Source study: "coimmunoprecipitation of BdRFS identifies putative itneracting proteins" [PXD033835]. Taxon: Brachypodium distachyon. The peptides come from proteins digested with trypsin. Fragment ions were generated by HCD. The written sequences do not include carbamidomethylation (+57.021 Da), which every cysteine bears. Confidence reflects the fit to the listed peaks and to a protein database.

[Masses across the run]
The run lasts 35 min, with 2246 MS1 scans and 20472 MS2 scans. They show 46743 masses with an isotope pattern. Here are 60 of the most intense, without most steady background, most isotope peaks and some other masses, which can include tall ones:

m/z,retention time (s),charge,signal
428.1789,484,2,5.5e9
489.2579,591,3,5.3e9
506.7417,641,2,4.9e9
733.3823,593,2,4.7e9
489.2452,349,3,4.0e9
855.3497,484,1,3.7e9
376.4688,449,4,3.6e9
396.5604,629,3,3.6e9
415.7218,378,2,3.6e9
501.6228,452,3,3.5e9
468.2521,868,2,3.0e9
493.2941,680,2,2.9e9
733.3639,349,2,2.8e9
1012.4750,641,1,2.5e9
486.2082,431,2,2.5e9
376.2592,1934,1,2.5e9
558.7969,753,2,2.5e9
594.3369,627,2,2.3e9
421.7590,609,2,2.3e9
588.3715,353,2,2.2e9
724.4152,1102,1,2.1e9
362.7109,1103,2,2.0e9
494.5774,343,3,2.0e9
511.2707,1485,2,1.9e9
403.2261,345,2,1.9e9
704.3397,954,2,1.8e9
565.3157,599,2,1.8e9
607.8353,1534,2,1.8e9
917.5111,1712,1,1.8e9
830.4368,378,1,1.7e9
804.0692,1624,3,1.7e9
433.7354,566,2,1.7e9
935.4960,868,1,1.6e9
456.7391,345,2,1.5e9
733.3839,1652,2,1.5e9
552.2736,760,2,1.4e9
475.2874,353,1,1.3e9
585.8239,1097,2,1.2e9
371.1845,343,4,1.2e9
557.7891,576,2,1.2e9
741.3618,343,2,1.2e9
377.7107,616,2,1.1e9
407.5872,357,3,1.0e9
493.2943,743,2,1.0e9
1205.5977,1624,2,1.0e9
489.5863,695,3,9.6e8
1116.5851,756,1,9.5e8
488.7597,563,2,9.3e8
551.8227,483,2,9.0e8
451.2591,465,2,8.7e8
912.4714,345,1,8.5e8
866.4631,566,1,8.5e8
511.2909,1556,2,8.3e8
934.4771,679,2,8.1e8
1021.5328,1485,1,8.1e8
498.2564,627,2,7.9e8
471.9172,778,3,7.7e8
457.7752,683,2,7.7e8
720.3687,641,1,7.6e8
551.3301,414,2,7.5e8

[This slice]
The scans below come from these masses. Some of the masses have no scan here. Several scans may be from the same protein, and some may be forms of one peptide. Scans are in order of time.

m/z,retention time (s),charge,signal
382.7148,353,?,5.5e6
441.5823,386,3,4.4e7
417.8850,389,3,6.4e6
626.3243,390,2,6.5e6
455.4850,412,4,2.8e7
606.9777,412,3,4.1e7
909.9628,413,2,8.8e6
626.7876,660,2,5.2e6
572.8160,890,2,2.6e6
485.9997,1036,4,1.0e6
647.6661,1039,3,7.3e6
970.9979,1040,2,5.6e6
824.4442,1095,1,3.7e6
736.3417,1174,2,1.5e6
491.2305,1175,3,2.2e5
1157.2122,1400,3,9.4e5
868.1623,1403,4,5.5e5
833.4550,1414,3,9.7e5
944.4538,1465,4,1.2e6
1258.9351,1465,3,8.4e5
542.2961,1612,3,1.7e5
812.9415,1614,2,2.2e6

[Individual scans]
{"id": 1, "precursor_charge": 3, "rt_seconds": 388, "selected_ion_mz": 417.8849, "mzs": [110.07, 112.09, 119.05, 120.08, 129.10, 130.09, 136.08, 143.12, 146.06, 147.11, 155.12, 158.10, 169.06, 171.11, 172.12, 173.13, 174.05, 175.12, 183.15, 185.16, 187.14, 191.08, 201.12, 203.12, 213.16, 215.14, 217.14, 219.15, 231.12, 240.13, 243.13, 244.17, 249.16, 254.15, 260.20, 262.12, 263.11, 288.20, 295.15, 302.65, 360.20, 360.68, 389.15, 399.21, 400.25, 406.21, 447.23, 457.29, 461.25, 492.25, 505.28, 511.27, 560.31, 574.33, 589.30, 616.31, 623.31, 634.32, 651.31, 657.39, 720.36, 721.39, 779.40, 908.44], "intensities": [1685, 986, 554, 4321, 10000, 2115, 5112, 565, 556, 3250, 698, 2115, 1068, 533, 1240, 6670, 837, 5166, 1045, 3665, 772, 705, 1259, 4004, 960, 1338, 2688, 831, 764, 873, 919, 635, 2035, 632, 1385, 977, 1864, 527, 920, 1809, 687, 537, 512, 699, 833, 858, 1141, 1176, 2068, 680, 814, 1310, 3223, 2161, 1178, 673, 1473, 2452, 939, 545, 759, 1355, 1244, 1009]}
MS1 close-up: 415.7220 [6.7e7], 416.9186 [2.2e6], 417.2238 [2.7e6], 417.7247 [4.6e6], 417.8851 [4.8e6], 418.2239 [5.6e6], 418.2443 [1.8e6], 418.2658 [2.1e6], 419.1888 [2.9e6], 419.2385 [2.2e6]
Explained peaks:
| m/z | ion |
|---|---|
| 147.11 | y1 |
| 651.31 | y5 |
| 779.40 | y6 |
| 908.44 | y7 |
| 511.27 | y8++ |
| 231.12 | b2 |
| 129.10 | y1-H2O |
| 130.09 | y1-NH3 |
| 203.12 | a2 |
| 120.08 | imm F |
Peptide: MVIEKENNFK
Confidence in the match: very high
From: Catalase (LOC100826491, I1HA44)

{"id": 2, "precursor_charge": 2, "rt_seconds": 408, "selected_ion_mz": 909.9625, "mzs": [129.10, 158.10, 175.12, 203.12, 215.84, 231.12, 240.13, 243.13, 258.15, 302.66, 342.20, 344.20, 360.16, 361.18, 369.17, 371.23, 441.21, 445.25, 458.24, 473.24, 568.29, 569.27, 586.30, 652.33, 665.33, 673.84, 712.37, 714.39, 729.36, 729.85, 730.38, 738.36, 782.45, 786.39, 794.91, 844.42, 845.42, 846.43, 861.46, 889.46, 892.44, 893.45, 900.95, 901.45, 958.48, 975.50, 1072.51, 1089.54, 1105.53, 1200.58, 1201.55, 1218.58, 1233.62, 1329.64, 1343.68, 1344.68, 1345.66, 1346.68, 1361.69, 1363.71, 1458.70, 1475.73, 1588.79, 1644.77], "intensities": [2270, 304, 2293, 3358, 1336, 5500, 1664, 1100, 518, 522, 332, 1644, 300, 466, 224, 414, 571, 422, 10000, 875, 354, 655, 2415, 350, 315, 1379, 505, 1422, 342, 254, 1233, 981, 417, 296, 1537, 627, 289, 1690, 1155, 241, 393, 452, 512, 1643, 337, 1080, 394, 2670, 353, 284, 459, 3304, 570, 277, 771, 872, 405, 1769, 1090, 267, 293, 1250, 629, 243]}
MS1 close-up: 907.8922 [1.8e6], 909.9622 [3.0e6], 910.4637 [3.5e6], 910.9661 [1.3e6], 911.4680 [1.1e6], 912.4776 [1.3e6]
Relative to scan 1, the neutral mass is about 567.28 Da heavier. Recurring here: that scan's b2. Shifted by that mass, divided by the ion's charge: that scan's y1 to 714.39 (y6 here), y5 to 1218.58 (y10 here), y6 to 1346.68 (y11 here), y7 to 1475.73 (y12 here), y8++ to 794.91 (y13++ here).
Explained peaks:
| m/z | ion |
|---|---|
| 175.12 | y1 |
| 361.18 | y3 |
| 458.24 | y4 |
| 586.30 | y5 |
| 714.39 | y6 |
| 861.46 | y7 |
| 975.50 | y8 |
| 1089.54 | y9 |
| 1218.58 | y10 |
| 1346.68 | y11 |
| 673.84 | y11++ |
| 1475.73 | y12 |
| 738.36 | y12++ |
| 1588.79 | y13 |
| 794.91 | y13++ |
| 231.12 | b2 |
| 344.20 | b3 |
| 473.24 | b4 |
| 730.38 | b6 |
| 844.42 | b7 |
| 958.48 | b8 |
| 1105.53 | b9 |
| 1233.62 | b10 |
| 1361.69 | b11 |
| 441.21 | y4-NH3 |
| 568.29 | y5-H2O |
| 569.27 | y5-NH3 |
| 1072.51 | y9-NH3 |
| 1200.58 | y10-H2O |
| 1201.55 | y10-NH3 |
| 665.33 | y11-NH3++ |
| 1458.70 | y12-NH3 |
| 729.36 | y12-H2O++ |
| 729.85 | y12-NH3++ |
| 786.39 | y13-NH3++ |
| 712.37 | b6-H2O |
| 1343.68 | b11-H2O |
| 1344.68 | b11-NH3 |
| 203.12 | a2 |
| 445.25 | a4 |
| 900.95 | p-H2O++ |
| 901.45 | p-NH3++ |
| 240.13 | int EK-H2O |
| 243.13 | int IE |
| 258.15 | int EK |
| 342.20 | int VIE |
| 371.23 | int IEK |
Peptide: MVIEKENNFKQPGER
Confidence in the match: very high
From: Catalase (LOC100826491, I1HA44)

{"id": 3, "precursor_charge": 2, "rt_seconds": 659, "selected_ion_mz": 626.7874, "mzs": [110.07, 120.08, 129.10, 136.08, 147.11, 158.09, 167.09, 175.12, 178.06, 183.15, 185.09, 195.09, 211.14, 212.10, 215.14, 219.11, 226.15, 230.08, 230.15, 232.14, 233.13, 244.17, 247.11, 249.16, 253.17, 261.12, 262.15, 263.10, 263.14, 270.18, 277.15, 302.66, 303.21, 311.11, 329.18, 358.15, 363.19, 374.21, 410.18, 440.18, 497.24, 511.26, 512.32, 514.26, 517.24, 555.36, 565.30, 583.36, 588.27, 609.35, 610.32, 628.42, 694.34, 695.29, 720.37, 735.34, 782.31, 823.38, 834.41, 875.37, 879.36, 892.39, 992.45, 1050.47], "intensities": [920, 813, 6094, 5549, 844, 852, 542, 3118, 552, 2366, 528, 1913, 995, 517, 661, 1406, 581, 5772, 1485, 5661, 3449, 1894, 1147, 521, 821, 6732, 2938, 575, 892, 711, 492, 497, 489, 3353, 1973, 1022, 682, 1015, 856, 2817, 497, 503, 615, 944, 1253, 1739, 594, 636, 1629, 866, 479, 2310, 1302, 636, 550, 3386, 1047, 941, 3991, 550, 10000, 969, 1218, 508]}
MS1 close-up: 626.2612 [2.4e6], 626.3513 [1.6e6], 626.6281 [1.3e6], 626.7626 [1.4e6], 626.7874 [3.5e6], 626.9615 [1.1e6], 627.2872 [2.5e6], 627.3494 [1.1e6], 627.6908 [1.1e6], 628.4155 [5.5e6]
Explained peaks:
| m/z | ion |
|---|---|
| 175.12 | y1 |
| 232.14 | y2 |
| 782.31 | y7 |
| 879.36 | y8 |
| 440.18 | y8++ |
| 992.45 | y9 |
| 261.12 | b2 |
| 374.21 | b3 |
| 158.09 | y1-NH3 |
| 233.13 | a2 |
| 136.08 | imm Y |
Peptide: YPIPSSTCN(+0.98)GR
Confidence in the match: very high
From: Catalase (LOC100826491, I1HA44)

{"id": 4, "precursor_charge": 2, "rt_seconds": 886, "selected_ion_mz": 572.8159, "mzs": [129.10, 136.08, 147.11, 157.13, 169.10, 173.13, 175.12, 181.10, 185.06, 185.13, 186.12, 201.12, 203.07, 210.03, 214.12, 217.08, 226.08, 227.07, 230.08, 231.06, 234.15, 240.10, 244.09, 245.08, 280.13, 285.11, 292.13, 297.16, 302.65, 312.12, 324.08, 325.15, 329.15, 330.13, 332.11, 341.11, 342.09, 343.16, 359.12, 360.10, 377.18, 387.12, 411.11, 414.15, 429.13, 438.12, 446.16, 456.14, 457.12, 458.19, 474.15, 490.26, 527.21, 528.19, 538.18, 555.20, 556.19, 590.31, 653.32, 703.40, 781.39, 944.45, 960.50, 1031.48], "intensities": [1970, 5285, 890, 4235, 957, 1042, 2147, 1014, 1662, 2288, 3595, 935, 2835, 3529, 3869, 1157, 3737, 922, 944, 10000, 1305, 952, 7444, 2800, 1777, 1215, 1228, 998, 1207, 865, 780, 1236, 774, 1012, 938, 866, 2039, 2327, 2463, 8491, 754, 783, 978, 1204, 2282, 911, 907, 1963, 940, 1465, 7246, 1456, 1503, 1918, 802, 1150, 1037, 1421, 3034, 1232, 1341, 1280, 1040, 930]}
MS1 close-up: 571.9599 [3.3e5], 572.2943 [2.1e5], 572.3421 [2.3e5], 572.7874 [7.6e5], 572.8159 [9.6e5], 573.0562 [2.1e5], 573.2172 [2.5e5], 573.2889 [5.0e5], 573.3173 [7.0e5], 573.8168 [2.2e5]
Explained peaks:
| m/z | ion |
|---|---|
| 147.11 | y1 |
| 234.15 | y2 |
| 590.31 | y6 |
| 703.40 | y7 |
| 960.50 | y9 |
| 185.13 | b2 |
| 129.10 | y1-H2O |
| 157.13 | a2 |
Peptide: ALEQLDAAVSK
Confidence in the match: high
From: Superoxide dismutase (LOC100825602, I1HKJ7)
Apparently also in the isolation window: LSYQYISDR, charge 2, m/z 572.79; its peaks: y1 175.12, b2 201.12, y3 377.18, y4 490.26, y5 653.32, y6 781.39, y7 944.45, y8 1031.48

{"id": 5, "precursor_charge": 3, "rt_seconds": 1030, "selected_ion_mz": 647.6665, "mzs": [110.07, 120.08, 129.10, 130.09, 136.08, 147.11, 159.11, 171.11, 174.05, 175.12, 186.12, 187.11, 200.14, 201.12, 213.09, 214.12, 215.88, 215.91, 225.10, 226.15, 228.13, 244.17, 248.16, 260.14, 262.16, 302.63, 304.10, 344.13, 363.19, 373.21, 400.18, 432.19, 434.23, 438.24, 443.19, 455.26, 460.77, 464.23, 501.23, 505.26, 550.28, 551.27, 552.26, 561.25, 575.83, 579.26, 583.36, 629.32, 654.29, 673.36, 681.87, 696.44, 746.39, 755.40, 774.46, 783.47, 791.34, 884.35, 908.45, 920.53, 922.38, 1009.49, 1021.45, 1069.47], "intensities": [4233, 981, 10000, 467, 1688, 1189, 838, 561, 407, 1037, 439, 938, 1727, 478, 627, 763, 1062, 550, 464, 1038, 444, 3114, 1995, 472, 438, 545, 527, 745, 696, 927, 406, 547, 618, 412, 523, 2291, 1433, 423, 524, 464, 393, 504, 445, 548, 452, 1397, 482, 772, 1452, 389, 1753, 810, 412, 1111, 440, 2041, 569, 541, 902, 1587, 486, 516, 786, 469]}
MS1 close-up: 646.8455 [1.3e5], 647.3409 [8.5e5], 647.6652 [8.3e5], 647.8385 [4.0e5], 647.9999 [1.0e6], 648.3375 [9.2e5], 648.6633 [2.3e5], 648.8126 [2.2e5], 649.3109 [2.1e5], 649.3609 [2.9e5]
Explained peaks:
| m/z | ion |
|---|---|
| 147.11 | y1 |
| 244.17 | y2 |
| 455.26 | y4 |
| 228.13 | y4++ |
| 583.36 | y5 |
| 696.44 | y6 |
| 783.47 | y7 |
| 920.53 | y8 |
| 460.77 | y8++ |
| 575.83 | y10++ |
| 681.87 | y12++ |
| 755.40 | y13++ |
| 304.10 | b3 |
| 432.19 | b4 |
| 579.26 | b5 |
| 791.34 | b7 |
| 922.38 | b8 |
| 1021.45 | b9 |
| 129.10 | y1-H2O |
| 130.09 | y1-NH3 |
| 226.15 | y2-H2O |
| 438.24 | y4-NH3 |
| 673.36 | y12-NH3++ |
| 746.39 | y13-H2O++ |
| 561.25 | b5-H2O |
| 201.12 | int SL |
| 213.09 | int PD |
| 225.10 | int HS |
| 260.14 | int MK |
| 344.13 | int PDM |
| 443.19 | int PDMV |
| 464.23 | int GMKF |
| 110.07 | imm H |
| 120.08 | imm F |
Peptide: DGMKFPDMVHSLKPNPK
Confidence in the match: very high
From: Catalase (LOC100826491, I1HA44)

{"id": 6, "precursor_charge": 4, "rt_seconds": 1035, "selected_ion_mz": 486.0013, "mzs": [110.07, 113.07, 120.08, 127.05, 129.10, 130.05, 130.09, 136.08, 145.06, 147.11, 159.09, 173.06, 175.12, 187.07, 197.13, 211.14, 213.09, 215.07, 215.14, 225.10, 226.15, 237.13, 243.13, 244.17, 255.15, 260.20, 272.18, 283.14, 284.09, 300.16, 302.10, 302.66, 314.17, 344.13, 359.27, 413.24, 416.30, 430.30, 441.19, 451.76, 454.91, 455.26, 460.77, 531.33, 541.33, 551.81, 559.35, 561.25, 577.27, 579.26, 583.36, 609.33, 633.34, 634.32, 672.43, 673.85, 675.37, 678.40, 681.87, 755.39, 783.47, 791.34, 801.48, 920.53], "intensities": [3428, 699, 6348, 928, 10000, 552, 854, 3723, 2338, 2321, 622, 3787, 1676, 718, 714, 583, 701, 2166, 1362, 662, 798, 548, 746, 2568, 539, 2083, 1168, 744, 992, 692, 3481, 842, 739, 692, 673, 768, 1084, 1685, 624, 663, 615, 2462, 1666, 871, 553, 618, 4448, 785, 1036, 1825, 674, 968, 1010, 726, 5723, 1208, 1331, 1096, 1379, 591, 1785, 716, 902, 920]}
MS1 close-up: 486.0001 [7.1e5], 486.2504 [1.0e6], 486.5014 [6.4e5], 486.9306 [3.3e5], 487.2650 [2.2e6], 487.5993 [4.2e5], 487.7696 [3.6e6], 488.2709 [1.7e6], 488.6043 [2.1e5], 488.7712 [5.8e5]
The same neutral mass as scan 5, in a different charge state and at about the same time. The peaks in common include that scan's y2, y4, y5, y7, y8, y8++, y12++ and y13++.
Explained peaks:
| m/z | ion |
|---|---|
| 147.11 | y1 |
| 244.17 | y2 |
| 455.26 | y4 |
| 583.36 | y5 |
| 783.47 | y7 |
| 920.53 | y8 |
| 460.77 | y8++ |
| 633.34 | y11++ |
| 681.87 | y12++ |
| 454.91 | y12+++ |
| 755.39 | y13++ |
| 173.06 | b2 |
| 579.26 | b5 |
| 791.34 | b7 |
| 129.10 | y1-H2O |
| 130.09 | y1-NH3 |
| 226.15 | y2-H2O |
| 451.76 | y8-H2O++ |
| 561.25 | b5-H2O |
| 145.06 | a2 |
| 344.13 | int PDM |
| 110.07 | imm H |
| 120.08 | imm F |
Peptide: DGMKFPDMVHSLKPNPK
Confidence in the match: very high
From: Catalase (LOC100826491, I1HA44)

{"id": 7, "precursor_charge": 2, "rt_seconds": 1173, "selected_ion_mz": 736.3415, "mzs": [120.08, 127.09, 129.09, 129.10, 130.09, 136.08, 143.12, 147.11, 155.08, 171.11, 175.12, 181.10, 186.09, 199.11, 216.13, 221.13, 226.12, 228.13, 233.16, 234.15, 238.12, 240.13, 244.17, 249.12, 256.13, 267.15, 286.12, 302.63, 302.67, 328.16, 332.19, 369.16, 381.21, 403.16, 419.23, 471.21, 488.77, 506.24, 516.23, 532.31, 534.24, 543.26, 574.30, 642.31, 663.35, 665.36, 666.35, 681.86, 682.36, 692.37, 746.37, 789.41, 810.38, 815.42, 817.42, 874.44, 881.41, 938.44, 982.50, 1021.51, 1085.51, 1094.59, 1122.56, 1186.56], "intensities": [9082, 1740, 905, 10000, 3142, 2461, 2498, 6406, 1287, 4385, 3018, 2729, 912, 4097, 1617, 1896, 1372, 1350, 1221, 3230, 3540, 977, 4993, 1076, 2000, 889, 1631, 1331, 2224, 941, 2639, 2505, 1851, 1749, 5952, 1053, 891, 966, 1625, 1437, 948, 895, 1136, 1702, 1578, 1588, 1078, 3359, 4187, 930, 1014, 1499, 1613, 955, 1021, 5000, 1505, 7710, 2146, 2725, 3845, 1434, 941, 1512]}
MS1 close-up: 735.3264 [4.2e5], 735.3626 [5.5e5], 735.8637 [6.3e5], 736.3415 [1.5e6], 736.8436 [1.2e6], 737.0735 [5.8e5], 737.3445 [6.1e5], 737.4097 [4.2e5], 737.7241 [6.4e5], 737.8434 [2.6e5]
Explained peaks:
| m/z | ion |
|---|---|
| 147.11 | y1 |
| 332.19 | y3 |
| 419.23 | y4 |
| 532.31 | y5 |
| 663.35 | y6 |
| 810.38 | y7 |
| 881.41 | y8 |
| 938.44 | y9 |
| 1085.51 | y10 |
| 543.26 | y10++ |
| 1186.56 | y11 |
| 642.31 | y12++ |
| 286.12 | b3 |
| 534.24 | b5 |
| 129.10 | y1-H2O |
| 130.09 | y1-NH3 |
| 817.42 | y8-CH4SO |
| 874.44 | y9-CH4SO |
| 1021.51 | y10-CH4SO |
| 1122.56 | y11-CH4SO |
| 369.16 | b4-H2O |
| 516.23 | b5-H2O |
| 506.24 | a5 |
| 238.12 | int GPT-H2O |
| 256.13 | int GPT |
| 120.08 | imm F |
Peptide: MGPTFGAM(+15.99)MISGQK
Confidence in the match: high
From: Thiamine thiazole synthase, chloroplastic (LOC100841709, I1GTU4)

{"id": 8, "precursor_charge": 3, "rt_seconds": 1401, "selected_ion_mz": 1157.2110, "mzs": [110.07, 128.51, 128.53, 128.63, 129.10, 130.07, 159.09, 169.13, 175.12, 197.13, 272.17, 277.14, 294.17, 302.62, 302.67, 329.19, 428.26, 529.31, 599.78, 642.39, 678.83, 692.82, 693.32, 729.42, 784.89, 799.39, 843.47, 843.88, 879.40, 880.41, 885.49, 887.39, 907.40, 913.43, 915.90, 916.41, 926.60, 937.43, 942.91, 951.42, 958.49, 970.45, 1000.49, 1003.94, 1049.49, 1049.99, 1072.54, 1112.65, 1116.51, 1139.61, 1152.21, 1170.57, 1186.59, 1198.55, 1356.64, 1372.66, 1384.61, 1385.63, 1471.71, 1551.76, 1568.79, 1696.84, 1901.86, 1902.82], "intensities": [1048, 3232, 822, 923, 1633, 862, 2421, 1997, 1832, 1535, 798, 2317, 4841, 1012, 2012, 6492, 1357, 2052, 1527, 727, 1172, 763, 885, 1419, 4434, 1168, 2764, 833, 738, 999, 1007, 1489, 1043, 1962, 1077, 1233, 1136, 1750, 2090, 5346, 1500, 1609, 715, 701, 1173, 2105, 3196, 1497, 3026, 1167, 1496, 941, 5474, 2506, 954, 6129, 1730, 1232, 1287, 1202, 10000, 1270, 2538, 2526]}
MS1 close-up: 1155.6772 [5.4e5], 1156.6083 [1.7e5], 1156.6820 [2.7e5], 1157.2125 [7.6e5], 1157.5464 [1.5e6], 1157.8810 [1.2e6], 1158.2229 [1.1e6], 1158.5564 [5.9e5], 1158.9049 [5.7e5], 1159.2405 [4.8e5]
Explained peaks:
| m/z | ion |
|---|---|
| 175.12 | y1 |
| 272.17 | y2 |
| 329.19 | y3 |
| 428.26 | y4 |
| 529.31 | y5 |
| 642.39 | y6 |
| 729.42 | y7 |
| 843.47 | y8 |
| 958.49 | y9 |
| 1072.54 | y10 |
| 1186.59 | y11 |
| 1372.66 | y12 |
| 1471.71 | y13 |
| 1568.79 | y14 |
| 784.89 | y14++ |
| 1696.84 | y16 |
| 294.17 | b2 |
| 799.39 | b7 |
| 913.43 | b8 |
| 970.45 | b9 |
| 1198.55 | b11 |
| 599.78 | b11++ |
| 1384.61 | b12 |
| 692.82 | b12++ |
| 843.88 | b15++ |
| 887.39 | b16++ |
| 915.90 | b17++ |
| 1901.86 | b18 |
| 951.42 | b18++ |
| 1049.49 | b20++ |
| 1551.76 | y14-NH3 |
| 277.14 | b2-NH3 |
| 907.40 | b17-NH3++ |
| 942.91 | b18-NH3++ |
| 169.13 | int PV-CO |
| 197.13 | int PV |
| 110.07 | imm H |
| 159.09 | imm W |
| 693.32 | b12++ iso1 |
| 1049.99 | b20++ iso1 |
Peptide: HRPSSSFNGPMWSTNSGAPVWNNDNSLTVGPR
Confidence in the match: very high
From: Catalase (LOC100826491, I1HA44)

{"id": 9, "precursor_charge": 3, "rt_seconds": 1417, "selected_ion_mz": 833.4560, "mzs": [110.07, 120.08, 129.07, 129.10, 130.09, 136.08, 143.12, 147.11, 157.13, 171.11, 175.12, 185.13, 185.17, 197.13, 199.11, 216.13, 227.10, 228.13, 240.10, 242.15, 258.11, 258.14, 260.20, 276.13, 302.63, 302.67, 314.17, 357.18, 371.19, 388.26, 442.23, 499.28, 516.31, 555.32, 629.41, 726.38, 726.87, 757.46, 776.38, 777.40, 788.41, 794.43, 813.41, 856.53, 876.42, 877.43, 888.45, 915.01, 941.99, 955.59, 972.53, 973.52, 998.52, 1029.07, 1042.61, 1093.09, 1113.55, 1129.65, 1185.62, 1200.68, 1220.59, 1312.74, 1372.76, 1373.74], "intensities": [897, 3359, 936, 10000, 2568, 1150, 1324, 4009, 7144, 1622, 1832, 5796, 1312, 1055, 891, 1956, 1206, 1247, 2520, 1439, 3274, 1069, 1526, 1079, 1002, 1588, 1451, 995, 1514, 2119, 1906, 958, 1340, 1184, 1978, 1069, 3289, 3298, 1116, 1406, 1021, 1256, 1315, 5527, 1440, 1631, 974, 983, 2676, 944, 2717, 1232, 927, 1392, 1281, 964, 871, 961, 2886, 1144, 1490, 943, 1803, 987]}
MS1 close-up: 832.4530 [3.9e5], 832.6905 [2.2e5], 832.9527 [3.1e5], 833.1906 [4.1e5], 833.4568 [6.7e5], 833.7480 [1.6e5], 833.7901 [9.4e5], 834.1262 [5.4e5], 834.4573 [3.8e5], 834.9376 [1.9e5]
Explained peaks:
| m/z | ion |
|---|---|
| 147.11 | y1 |
| 260.20 | y2 |
| 388.26 | y4 |
| 516.31 | y5 |
| 629.41 | y6 |
| 757.46 | y7 |
| 856.53 | y8 |
| 955.59 | y9 |
| 1042.61 | y10 |
| 1129.65 | y11 |
| 1200.68 | y12 |
| 1372.76 | y14 |
| 794.43 | y16++ |
| 915.01 | y19++ |
| 972.53 | y20++ |
| 1029.07 | y21++ |
| 1093.09 | y22++ |
| 185.13 | b2 |
| 314.17 | b3 |
| 442.23 | b4 |
| 555.32 | b5 |
| 998.52 | b10 |
| 129.10 | y1-H2O |
| 130.09 | y1-NH3 |
| 499.28 | y5-NH3 |
| 813.41 | b17-NH3++ |
| 157.13 | a2 |
| 129.07 | int GA |
| 143.12 | int AV-CO |
| 171.11 | int AV |
| 216.13 | int SK |
| 228.13 | int VQ |
| 240.10 | int EQ-H2O |
| 242.15 | int QL |
| 258.11 | int EQ |
| 258.14 | int AVS |
| 357.18 | int QLD |
| 371.19 | int LEQ |
Peptide: ALEQLDAAVSKGDASSVVQLQGAIK
Confidence in the match: very high
From: Superoxide dismutase (LOC100825602, I1HKJ7)

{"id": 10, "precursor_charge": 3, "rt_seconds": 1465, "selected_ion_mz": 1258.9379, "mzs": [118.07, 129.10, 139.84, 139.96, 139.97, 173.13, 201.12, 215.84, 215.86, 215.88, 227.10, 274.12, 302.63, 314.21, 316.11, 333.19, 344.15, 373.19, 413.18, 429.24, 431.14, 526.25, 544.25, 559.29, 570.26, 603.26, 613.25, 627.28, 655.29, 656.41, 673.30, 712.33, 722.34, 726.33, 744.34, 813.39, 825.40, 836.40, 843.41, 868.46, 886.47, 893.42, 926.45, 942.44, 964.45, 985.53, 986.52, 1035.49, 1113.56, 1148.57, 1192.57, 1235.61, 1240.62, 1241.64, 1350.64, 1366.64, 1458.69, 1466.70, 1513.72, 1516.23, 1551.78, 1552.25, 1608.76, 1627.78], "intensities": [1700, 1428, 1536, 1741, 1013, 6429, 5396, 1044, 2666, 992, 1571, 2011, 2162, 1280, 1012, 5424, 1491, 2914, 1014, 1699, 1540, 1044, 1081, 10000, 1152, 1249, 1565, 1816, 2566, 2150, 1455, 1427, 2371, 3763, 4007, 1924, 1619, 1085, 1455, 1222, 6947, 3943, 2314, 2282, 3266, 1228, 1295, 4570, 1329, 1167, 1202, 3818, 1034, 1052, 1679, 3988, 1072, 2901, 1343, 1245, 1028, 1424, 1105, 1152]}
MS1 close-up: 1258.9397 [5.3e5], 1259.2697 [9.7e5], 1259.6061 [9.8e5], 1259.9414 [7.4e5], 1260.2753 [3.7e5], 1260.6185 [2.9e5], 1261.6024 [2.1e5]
Explained peaks:
| m/z | ion |
|---|---|
| 333.19 | y2 |
| 559.29 | y4 |
| 722.34 | y5 |
| 836.40 | y6 |
| 893.42 | y7 |
| 964.45 | y8 |
| 1035.49 | y9 |
| 1148.57 | y10 |
| 1235.61 | y11 |
| 1350.64 | y12 |
| 1513.72 | y13 |
| 1366.64 | y25++ |
| 1466.70 | y27++ |
| 1516.23 | y28++ |
| 201.12 | b2 |
| 314.21 | b3 |
| 429.24 | b4 |
| 673.30 | b6 |
| 744.34 | b7 |
| 843.41 | b8 |
| 1608.76 | b31++ |
| 129.10 | y1-H2O |
| 526.25 | b5-H2O |
| 655.29 | b6-H2O |
| 726.33 | b7-H2O |
| 825.40 | b8-H2O |
| 926.45 | b9-H2O |
| 1240.62 | b13-H2O |
| 173.13 | a2 |
| 227.10 | int PE |
| 316.11 | int DEA |
| 344.15 | int LDD |
| 431.14 | int DDEA |
Peptide: SLLDDEAVTVGGTNHSHATKDLYDSIAAGNYPEWK
Confidence in the match: very high
From: Catalase (LOC100826491, I1HA44)

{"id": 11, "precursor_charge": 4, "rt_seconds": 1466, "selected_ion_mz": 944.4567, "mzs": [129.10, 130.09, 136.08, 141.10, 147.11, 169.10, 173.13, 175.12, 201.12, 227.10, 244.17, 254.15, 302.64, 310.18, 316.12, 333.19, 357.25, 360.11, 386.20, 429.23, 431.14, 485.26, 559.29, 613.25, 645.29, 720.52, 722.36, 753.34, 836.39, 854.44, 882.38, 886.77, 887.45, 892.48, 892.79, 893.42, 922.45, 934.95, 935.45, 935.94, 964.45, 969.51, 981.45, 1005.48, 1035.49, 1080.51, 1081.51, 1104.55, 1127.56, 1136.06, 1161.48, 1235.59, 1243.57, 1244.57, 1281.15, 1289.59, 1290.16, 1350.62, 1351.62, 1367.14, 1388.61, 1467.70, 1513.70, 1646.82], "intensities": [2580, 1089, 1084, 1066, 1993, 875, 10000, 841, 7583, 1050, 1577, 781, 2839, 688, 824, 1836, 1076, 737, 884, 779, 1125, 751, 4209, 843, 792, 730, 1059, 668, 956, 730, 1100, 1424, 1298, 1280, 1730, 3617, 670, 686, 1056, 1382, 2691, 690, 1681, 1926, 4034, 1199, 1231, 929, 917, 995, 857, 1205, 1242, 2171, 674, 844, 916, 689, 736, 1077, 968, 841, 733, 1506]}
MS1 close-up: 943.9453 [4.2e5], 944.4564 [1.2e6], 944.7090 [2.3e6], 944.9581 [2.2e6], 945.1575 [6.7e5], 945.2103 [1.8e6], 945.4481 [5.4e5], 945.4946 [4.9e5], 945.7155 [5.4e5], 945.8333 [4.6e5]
Same neutral mass as scan 10, at another charge and at about the same time. Recurring here: scan 10's y5, y6, y7, y8, y9, y11, y12 and y13.
Explained peaks:
| m/z | ion |
|---|---|
| 147.11 | y1 |
| 333.19 | y2 |
| 559.29 | y4 |
| 722.36 | y5 |
| 836.39 | y6 |
| 893.42 | y7 |
| 964.45 | y8 |
| 1035.49 | y9 |
| 1235.59 | y11 |
| 1350.62 | y12 |
| 1513.70 | y13 |
| 935.45 | y16++ |
| 201.12 | b2 |
| 429.23 | b4 |
| 129.10 | y1-H2O |
| 130.09 | y1-NH3 |
| 1081.51 | y19-NH3++ |
| 173.13 | a2 |
| 227.10 | int PE |
| 316.12 | int DEA |
| 360.11 | int DDE |
| 431.14 | int DDEA |
| 136.08 | imm Y |
| 1351.62 | y12 iso1 |
Peptide: SLLDDEAVTVGGTNHSHATKDLYDSIAAGNYPEWK
Confidence in the match: high
From: Catalase (LOC100826491, I1HA44)

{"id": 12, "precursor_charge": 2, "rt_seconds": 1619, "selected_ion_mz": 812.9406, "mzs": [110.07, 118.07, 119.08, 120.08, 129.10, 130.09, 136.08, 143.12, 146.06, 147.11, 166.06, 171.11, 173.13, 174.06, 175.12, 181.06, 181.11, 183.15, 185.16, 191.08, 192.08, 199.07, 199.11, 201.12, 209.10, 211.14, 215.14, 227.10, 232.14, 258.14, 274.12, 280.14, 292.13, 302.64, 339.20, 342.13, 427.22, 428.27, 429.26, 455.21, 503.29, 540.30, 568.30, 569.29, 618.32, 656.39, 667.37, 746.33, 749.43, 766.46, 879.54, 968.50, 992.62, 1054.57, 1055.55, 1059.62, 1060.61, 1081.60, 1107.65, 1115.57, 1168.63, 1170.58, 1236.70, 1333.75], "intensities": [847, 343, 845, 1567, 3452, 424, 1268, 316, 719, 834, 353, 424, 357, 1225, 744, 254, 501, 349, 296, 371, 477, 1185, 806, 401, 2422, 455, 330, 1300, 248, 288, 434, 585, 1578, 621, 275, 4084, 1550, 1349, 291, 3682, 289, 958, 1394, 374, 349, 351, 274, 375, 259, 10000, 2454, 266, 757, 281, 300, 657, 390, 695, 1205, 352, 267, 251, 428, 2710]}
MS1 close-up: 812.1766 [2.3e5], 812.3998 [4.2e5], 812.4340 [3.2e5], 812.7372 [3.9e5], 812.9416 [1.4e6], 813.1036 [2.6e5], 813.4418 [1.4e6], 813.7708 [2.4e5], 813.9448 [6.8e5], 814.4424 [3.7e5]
Explained peaks:
| m/z | ion |
|---|---|
| 175.12 | y1 |
| 232.14 | y2 |
| 428.27 | y4 |
| 766.46 | y7 |
| 879.54 | y8 |
| 992.62 | y9 |
| 1107.65 | y10 |
| 1236.70 | y11 |
| 1333.75 | y12 |
| 667.37 | y12++ |
| 292.13 | b2 |
| 746.33 | b6 |
| 749.43 | y7-NH3 |
| 274.12 | b2-H2O |
| 339.20 | int PLQ |
| 342.13 | int PED |
| 455.21 | int PEDI |
| 568.30 | int PEDII |
Peptide: TW(+3.99)PEDIIPLQPVGR
Confidence in the match: high
From: Catalase (LOC100826491, I1HA44)

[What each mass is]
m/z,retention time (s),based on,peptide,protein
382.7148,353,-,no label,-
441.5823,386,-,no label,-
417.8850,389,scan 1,MVIEKENNFK,Catalase (I1HA44)
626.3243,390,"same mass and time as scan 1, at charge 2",MVIEKENNFK,Catalase (I1HA44)
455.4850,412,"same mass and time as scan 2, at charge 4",MVIEKENNFKQPGER,Catalase (I1HA44)
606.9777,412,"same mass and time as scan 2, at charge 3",MVIEKENNFKQPGER,Catalase (I1HA44)
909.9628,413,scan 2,MVIEKENNFKQPGER,Catalase (I1HA44)
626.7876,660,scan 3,YPIPSSTCN(+0.98)GR,Catalase (I1HA44)
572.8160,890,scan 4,ALEQLDAAVSK,Superoxide dismutase (I1HKJ7)
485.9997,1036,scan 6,DGMKFPDMVHSLKPNPK,Catalase (I1HA44)
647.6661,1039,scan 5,DGMKFPDMVHSLKPNPK,Catalase (I1HA44)
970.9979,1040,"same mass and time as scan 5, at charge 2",DGMKFPDMVHSLKPNPK,Catalase (I1HA44)
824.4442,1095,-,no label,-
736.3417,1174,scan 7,MGPTFGAM(+15.99)MISGQK,"Thiamine thiazole synthase, chloroplastic (I1GTU4)"
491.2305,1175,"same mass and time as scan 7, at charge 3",MGPTFGAM(+15.99)MISGQK,"Thiamine thiazole synthase, chloroplastic (I1GTU4)"
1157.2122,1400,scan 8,HRPSSSFNGPMWSTNSGAPVWNNDNSLTVGPR,Catalase (I1HA44)
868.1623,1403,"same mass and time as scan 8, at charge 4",HRPSSSFNGPMWSTNSGAPVWNNDNSLTVGPR,Catalase (I1HA44)
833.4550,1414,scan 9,ALEQLDAAVSKGDASSVVQLQGAIK,Superoxide dismutase (I1HKJ7)
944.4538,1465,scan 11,SLLDDEAVTVGGTNHSHATKDLYDSIAAGNYPEWK,Catalase (I1HA44)
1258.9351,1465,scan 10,SLLDDEAVTVGGTNHSHATKDLYDSIAAGNYPEWK,Catalase (I1HA44)
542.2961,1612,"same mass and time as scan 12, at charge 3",TW(+3.99)PEDIIPLQPVGR,Catalase (I1HA44)
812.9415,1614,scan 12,TW(+3.99)PEDIIPLQPVGR,Catalase (I1HA44)

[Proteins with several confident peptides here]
- Scans 1, 2, 3, 5, 6, 8, 10, 11 and 12: 7 peptides of Catalase (LOC100826491, I1HA44). These scans cover residues 6-37, 147-163, 234-268, 292-305, 406-416 and 420-434 of its 492 residues.
- Scans 4 and 9: 2 peptides of Superoxide dismutase (LOC100825602, I1HKJ7). These scans cover residues 69-93 of its 230 residues.